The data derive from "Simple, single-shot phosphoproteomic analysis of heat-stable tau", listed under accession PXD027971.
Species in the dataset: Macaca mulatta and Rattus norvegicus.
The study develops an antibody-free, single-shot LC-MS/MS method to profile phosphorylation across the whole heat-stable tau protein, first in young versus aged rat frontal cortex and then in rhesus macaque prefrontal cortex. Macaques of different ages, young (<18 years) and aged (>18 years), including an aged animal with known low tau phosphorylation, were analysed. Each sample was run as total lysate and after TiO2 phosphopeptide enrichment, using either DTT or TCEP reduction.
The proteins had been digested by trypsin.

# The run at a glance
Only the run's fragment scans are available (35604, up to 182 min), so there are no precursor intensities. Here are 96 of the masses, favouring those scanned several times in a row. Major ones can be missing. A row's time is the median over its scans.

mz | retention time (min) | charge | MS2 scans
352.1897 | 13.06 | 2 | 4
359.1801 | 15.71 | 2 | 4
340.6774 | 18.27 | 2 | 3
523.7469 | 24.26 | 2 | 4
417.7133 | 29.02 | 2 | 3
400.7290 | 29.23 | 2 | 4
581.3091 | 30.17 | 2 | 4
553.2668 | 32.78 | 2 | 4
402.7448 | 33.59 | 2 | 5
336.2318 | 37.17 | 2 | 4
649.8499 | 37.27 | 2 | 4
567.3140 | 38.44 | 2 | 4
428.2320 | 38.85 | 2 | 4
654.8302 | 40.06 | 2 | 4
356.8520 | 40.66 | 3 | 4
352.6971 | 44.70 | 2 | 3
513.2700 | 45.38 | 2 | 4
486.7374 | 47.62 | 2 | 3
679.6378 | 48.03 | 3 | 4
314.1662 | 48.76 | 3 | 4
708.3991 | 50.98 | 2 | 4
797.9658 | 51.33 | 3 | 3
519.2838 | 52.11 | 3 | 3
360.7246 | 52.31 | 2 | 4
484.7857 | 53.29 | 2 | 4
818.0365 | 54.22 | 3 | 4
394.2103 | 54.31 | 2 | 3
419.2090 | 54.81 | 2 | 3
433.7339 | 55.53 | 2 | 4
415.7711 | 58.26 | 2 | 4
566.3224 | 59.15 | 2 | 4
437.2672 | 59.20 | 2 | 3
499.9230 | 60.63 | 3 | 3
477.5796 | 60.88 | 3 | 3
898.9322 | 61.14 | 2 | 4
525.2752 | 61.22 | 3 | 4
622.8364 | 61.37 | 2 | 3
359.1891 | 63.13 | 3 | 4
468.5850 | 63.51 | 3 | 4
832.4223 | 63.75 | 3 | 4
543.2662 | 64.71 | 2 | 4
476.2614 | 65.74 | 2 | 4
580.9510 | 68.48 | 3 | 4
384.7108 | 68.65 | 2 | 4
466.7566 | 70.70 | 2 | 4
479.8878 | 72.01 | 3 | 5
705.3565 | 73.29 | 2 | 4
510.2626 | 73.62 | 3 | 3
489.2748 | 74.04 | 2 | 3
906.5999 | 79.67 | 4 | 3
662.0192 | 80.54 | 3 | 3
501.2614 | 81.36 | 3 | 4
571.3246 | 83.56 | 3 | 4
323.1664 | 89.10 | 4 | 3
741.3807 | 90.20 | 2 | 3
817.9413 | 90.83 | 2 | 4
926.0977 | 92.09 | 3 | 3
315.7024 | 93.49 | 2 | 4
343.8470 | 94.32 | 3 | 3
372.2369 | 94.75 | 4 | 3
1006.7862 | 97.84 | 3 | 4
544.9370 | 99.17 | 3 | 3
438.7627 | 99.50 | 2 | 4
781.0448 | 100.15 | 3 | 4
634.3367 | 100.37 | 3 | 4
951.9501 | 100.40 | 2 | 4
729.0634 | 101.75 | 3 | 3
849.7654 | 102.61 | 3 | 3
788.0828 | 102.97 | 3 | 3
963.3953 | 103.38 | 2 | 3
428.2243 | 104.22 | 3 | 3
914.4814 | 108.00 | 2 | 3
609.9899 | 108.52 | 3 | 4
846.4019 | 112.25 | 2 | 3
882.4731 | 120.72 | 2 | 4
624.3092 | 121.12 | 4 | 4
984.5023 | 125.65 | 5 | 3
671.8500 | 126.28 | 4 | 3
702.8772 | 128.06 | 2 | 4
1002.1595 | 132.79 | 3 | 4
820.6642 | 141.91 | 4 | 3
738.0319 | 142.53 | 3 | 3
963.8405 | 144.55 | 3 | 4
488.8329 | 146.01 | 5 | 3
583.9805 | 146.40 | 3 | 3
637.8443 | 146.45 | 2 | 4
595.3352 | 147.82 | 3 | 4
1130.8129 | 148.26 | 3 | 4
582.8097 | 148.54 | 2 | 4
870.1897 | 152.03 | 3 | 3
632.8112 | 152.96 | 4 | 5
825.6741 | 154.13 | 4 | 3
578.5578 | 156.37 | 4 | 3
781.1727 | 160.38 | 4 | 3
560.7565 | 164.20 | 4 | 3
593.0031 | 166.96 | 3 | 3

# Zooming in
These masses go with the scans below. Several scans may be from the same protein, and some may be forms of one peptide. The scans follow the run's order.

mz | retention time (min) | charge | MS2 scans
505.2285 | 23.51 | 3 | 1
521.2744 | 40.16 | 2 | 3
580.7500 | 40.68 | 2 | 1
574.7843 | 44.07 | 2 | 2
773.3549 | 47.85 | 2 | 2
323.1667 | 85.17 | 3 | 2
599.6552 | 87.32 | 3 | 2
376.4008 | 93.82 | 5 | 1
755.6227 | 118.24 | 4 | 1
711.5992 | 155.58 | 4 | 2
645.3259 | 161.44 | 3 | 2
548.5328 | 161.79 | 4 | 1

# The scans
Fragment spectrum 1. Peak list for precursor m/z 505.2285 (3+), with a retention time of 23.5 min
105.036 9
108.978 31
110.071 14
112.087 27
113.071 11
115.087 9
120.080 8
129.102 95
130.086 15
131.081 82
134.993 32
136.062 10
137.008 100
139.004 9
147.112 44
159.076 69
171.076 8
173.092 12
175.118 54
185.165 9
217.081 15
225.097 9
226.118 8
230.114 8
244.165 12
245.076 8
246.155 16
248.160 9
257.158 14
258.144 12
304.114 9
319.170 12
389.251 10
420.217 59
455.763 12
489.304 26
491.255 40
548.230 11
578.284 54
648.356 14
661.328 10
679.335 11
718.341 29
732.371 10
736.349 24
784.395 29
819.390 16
Proposed sequence: TGSESSQTGTSATSGR (99%)
Peak annotations: 131.081: a2; 159.076: b2; 420.217: y4; 578.284: y6; 175.118: y1; 491.255: y5; 718.341: y8-H2O; 112.087: Imm-R-NH3; 736.349: y8; 819.390: y9-H2O; 217.081: int. SE; 319.170: y3; 173.092: int. AT; 679.335: y7; 661.328: y7-H2O; 304.114: int. SES; 230.114: int. QT

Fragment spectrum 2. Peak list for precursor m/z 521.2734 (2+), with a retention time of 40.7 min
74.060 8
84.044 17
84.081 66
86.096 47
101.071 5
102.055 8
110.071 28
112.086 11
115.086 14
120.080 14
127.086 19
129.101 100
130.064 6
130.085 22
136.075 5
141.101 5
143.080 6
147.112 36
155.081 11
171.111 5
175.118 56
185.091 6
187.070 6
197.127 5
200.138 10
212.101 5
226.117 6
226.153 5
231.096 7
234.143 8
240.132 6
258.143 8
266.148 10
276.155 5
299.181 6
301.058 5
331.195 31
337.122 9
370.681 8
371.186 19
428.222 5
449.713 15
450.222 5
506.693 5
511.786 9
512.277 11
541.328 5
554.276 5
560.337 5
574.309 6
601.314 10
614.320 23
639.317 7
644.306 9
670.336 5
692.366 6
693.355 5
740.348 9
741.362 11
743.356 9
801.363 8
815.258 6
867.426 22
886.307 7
Proposed sequence: AAREPNIDR (99%)
Peak annotations: 175.118: y1; 86.096: Imm-L/I; 614.320: y5; 867.426: b8; 84.044: Imm-E-H2O; 115.086: a2; 112.086: Imm-R-NH3; 743.356: y6; 102.055: Imm-E; 639.317: b6; 143.080: b2; 299.181: b3; 428.222: b4

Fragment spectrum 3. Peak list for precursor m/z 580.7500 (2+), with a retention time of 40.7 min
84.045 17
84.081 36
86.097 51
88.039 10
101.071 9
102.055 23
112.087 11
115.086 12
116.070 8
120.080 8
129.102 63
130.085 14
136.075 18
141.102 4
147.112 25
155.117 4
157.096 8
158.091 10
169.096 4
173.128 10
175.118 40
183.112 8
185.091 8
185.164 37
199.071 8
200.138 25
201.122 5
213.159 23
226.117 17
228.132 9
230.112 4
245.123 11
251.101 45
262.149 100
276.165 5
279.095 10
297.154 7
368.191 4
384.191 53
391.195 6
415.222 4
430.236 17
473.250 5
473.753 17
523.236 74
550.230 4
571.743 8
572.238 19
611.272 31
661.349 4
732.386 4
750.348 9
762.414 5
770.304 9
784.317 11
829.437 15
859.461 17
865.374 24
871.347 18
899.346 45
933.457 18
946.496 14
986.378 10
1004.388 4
Proposed sequence: DYDRGYESR (99%)
Peak annotations: 262.149: y2; 523.236: y8++; 384.191: y6++; 251.101: a2; 899.346: b7; 175.118: y1; 611.272: y5; 865.374: y7-NH3; 102.055: Imm-E; 572.238: precursor-NH3++; 136.075: Imm-Y; 871.347: a7; 84.045: Imm-E-H2O; 112.087: Imm-R-NH3; 245.123: y2-NH3; 279.095: b2; 88.039: a1; 158.091: y1-NH3; 986.378: b8; 750.348: y6-NH3; 770.304: b6; 571.743: precursor-H2O++; 391.195: y3

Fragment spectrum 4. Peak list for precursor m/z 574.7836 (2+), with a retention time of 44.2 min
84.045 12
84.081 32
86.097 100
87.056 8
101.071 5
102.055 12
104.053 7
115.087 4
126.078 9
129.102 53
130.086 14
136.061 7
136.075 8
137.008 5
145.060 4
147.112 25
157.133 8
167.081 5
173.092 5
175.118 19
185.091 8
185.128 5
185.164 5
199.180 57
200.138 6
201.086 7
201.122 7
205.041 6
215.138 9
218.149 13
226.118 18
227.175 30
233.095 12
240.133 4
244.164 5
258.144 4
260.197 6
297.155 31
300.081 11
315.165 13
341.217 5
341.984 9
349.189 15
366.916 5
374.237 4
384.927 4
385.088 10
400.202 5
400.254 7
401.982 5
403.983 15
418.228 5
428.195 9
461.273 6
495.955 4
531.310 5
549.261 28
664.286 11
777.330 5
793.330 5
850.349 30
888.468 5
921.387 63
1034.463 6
Proposed sequence: LLAGEDGTSER with an M+1 precursor (90%)
Peak annotations: 86.097: Imm-L/I; 921.387: y9; 199.180: a2; 227.175: b2; 850.349: y8; 549.261: y5; 175.118: y1; 84.045: Imm-E-H2O; 102.055: Imm-E; 664.286: y6; 157.133: int. LA-CO; 1034.463: y10; 185.128: int. LA; 793.330: y7

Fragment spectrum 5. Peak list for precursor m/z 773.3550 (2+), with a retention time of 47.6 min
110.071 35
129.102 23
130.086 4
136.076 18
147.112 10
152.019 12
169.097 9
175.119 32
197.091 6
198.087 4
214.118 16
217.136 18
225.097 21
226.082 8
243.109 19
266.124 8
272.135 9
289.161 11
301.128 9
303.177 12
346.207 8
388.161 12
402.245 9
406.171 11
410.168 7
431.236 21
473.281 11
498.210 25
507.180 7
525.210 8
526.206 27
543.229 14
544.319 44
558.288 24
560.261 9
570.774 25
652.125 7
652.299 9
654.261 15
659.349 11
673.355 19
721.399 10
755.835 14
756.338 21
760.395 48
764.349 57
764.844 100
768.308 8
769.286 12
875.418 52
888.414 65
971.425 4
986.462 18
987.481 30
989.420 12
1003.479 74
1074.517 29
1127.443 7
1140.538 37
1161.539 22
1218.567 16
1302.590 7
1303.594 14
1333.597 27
Proposed sequence: QNYHQDSEAAINR (99%)
Peak annotations: 764.844: precursor-NH3++; 1003.479: y9; 764.349: precursor-H2O++; 875.418: y8; 760.395: y7; 544.319: y5; 1140.538: y10; 110.071: Imm-H; 175.119: y1; 526.206: b4-NH3; 570.774: y10++; 225.097: b2-H2O; 243.109: b2; 673.355: y6; 136.076: Imm-Y; 986.462: y9-NH3; 654.261: b5-NH3; 1303.594: y11; 543.229: b4; 388.161: b3-H2O; 769.286: b6-NH3; 406.171: b3; 473.281: y4; 289.161: y2; 272.135: y2-NH3; 402.245: y3; 652.299: y11++; 301.128: int. YH; 768.308: b6-H2O; 266.124: int. HQ; 226.082: b2-NH3; 1127.443: b10-NH3

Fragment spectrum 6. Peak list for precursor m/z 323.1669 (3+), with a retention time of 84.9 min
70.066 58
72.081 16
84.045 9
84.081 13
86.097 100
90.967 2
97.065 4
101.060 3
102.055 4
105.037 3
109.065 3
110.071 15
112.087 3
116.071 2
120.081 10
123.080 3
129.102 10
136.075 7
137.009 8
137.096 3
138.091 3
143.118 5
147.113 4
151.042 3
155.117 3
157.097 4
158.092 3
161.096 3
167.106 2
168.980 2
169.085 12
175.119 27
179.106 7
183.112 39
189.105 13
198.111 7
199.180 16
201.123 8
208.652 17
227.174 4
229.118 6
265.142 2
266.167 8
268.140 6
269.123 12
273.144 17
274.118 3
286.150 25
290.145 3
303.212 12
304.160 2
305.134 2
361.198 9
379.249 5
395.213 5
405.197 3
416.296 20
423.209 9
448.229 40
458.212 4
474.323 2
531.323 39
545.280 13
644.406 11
Proposed sequence: ERHPSWR (99%)
Peak annotations: 70.066: Imm-P; 448.229: y3; 175.119: y1; 286.150: b2; 273.144: y4++; 110.071: Imm-H; 545.280: y4; 269.123: b2-NH3; 423.209: b3; 84.045: Imm-E-H2O; 361.198: y2; 268.140: b2-H2O; 395.213: a3; 102.055: a1; 112.087: Imm-R-NH3; 158.092: y1-NH3; 405.197: b3-H2O

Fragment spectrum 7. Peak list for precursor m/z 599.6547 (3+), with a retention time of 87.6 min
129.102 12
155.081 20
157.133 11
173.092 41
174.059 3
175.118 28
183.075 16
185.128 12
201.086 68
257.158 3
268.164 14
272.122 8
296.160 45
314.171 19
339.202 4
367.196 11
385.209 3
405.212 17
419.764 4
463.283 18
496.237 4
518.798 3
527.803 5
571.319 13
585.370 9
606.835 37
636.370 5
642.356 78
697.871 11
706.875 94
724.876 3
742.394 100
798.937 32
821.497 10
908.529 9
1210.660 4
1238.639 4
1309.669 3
Proposed sequence: EALAEAASESPRPTLVR (99%)
Peak annotations: 742.394: y14++; 706.875: y13++; 642.356: y12++; 201.086: b2; 296.160: b3-H2O; 173.092: a2; 606.835: y11++; 798.937: y15++; 175.118: y1; 314.171: b3; 463.283: y8++; 183.075: b2-H2O; 571.319: y10++; 185.128: int. AL; 697.871: y13-H2O++; 367.196: b4-H2O; 157.133: int. AL-CO; 821.497: y7-NH3; 585.370: y5; 908.529: y8-NH3; 272.122: int. AEA; 527.803: y9++; 496.237: b5-H2O; 419.764: y7++; 518.798: y9-H2O++; 257.158: y2-NH3; 385.209: b4

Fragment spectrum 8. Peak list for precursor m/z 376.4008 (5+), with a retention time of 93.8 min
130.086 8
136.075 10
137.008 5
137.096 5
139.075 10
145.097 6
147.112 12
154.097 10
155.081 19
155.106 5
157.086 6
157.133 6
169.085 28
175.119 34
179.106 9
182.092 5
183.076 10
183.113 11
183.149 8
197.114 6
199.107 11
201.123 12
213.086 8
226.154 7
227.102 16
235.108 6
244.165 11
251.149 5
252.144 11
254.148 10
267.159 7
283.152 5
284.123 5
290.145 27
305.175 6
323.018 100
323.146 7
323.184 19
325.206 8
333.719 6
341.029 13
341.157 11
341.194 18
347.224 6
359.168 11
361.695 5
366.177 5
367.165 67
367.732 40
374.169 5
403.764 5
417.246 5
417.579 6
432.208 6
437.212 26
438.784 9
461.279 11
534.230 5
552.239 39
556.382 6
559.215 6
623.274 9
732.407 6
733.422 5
Proposed sequence: unassigned

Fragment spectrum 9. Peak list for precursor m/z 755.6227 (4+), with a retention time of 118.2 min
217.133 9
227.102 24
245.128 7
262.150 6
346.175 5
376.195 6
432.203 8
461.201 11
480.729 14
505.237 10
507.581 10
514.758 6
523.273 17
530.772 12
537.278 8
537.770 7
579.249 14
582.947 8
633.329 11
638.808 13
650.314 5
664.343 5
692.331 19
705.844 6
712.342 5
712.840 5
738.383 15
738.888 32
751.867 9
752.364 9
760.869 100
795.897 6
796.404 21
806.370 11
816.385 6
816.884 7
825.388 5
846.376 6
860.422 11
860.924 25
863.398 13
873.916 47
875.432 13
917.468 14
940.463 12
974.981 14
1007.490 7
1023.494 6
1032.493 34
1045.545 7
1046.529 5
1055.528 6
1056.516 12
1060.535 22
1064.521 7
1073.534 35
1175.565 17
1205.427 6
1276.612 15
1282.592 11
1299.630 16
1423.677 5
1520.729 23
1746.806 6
Proposed sequence: VTPSQEHLNGPLPEPFTN[+0.9840]GEIQKENSR (99%)
Peak annotations: 760.869: y13++; 873.916: y15++; 227.102: int. PE; 1520.729: y13; 1060.535: y9; 692.331: int. PSQEHL; 1175.565: y10; 1276.612: y11; 579.249: int. PSQEH; 638.808: y11++; 875.432: b8-NH3; 530.772: y9++; 940.463: y25+++; 633.329: y5; 461.201: int. PFTN[+0.9840]; 507.581: y13+++; 505.237: y4; 752.364: y13-H2O++ M+1; 217.133: int. PF-CO; 751.867: y13-H2O++; 582.947: y15+++; 1007.490: y18++; 245.128: int. PF; 1064.521: y19++; 816.884: y14-NH3++; 376.195: y3; 262.150: y2; 816.385: y14-H2O++; 712.840: y12++ M+1; 712.342: y12++; 825.388: y14++; 1423.677: y12; 346.175: int. PFT

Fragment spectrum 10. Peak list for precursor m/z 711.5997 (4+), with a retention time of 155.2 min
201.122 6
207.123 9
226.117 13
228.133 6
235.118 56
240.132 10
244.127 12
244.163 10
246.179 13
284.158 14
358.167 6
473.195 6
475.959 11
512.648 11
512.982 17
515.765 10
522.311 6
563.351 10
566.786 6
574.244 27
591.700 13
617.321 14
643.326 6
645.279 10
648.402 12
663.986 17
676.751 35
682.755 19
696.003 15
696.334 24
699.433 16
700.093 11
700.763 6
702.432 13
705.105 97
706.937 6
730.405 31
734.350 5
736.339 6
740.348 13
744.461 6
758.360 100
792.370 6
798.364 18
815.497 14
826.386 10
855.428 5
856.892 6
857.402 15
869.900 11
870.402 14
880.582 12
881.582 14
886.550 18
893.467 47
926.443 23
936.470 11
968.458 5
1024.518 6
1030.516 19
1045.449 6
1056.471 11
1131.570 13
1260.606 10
Proposed sequence: LATDKNDPHLCDFIETHYLNEQVK (99%)
Peak annotations: 758.360: b7; 893.467: y7; 730.405: y6; 696.334: y17+++ M+1; 926.443: y15++; 1030.516: y8; 696.003: y17+++; 617.321: y5; 870.402: y14++ M+1; 246.179: y2; 1131.570: y9; 740.348: b7-H2O; 869.900: y14++; 515.765: y8++; 1260.606: y10; 792.370: b14++; 473.195: int. DKND; 358.167: int. DKN; 856.892: b15++; 734.350: y18+++

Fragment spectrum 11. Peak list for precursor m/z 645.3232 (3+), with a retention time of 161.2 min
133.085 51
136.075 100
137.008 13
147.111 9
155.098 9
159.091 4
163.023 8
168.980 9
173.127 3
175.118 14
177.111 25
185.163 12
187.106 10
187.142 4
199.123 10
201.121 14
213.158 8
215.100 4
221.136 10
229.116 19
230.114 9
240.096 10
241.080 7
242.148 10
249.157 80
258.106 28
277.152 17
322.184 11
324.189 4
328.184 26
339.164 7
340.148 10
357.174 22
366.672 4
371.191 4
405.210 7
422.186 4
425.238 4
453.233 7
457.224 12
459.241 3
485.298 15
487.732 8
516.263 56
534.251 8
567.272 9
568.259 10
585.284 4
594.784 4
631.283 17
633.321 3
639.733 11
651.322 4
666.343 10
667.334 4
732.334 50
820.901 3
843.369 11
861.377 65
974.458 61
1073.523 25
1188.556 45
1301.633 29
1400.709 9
Proposed sequence: YLQEVIDVLETDGHFR (90%)
Peak annotations: 136.075: Imm-Y; 249.157: a2; 861.377: y7; 974.458: y8; 516.263: y4; 732.334: y6; 1188.556: y10; 1301.633: y11; 258.106: int. QE; 328.184: int. VID; 1073.523: y9; 357.174: int. QEV; 229.116: int. EV; 631.283: y5; 277.152: b2; 201.121: int. EV-CO; 175.118: y1; 457.224: int. EVID; 185.163: int. VI-CO; 843.369: y7-H2O; 322.184: y2; 240.096: int. QE-H2O; 187.106: int. DV-CO; 242.148: int. LQ; 230.114: int. QE-CO; 1400.709: y12; 213.158: int. VI; 487.732: y8++; 534.251: b4; 339.164: int. QEV-H2O; 405.210: b3; 215.100: int. DV; 594.784: y10++; 371.191: int. LQE; 422.186: y7-H2O++; 651.322: y11++; 366.672: y6++; 633.321: b5; 459.241: y3; 820.901: y14-NH3++

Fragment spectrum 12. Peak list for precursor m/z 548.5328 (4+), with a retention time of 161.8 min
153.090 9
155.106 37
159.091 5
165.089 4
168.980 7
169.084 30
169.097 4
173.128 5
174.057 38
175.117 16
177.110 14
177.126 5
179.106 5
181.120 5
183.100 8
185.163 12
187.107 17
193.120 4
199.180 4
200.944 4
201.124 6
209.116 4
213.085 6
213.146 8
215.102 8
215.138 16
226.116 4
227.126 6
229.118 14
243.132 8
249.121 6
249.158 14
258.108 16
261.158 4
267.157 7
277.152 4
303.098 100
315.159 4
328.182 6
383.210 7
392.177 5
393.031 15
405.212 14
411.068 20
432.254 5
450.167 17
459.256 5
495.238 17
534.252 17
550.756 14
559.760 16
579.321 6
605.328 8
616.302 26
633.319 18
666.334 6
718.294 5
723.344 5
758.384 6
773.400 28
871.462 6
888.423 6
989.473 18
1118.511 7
Compared with scan 11, this peptide measures about 257.15 Da heavier. The peaks in common include scan 11's b2, b3, b4 and b5. Shifted by that mass, divided by the ion's charge: that scan's y4 to 773.400 (y6 here), y5 to 888.423 (y7 here), y6 to 989.473 (y8 here), y6++ to 495.238 (y8++ here), y7 to 1118.511 (y9 here).
Proposed sequence: YLQEVIDVLETDGHFREK (99%)
Peak annotations: 773.400: y6; 616.302: y10++; 989.473: y8; 633.319: b5; 495.238: y8++; 534.252: b4; 559.760: y9++; 550.756: y9-H2O++; 249.158: a2; 405.212: b3; 605.328: a5; 1118.511: y9; 579.321: y4; 888.423: y7; 328.182: int. VID; 723.344: y12++; 432.254: y3; 277.152: b2

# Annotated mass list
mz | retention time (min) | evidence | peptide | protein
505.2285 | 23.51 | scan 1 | TGSESSQTGTSATSGR | EIF4B
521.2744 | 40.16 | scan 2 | AAREPNIDR | EIF4B
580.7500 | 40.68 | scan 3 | DYDRGYESR | EIF4B
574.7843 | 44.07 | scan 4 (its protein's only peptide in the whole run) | LLAGEDGTSER with an M+1 precursor | LIMCH1 (rests on one peptide)
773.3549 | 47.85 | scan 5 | QNYHQDSEAAINR | Ferritin (F7F2L7)
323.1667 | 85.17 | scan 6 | ERHPSWR | EIF4B
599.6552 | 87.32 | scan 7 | EALAEAASESPRPTLVR | NHERF1
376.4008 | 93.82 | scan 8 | no label | -
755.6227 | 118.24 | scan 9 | VTPSQEHLNGPLPEPFTN[+0.9840]GEIQKENSR | NHERF1
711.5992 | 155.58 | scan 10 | LATDKNDPHLCDFIETHYLNEQVK | Ferritin (F7F2L7)
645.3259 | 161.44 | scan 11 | YLQEVIDVLETDGHFR | NUCB1
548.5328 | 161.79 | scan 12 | YLQEVIDVLETDGHFREK | NUCB1

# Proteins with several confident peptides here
- Scans 1, 2, 3 and 6: 4 peptides of Eukaryotic translation initiation factor 4B (EIF4B, I0FPS4). These scans cover residues 79-87, 261-269, 398-404 and 416-431 of its 612 residues.
- Scans 5 and 10: 2 peptides of Ferritin (LOC699053, F7F2L7). These scans cover residues 11-23 and 121-144 of its 183 residues.
- Scans 7 and 9: 2 peptides of Na(+)/H(+) exchange regulatory cofactor NHE-RF1 (NHERF1, F6TPX1). These scans cover residues 273-316 of its 387 residues.
- Scans 11 and 12: 2 peptides of Nucleobindin-1 (NUCB1, F6ZVE3). These scans cover residues 54-71 of its 466 residues.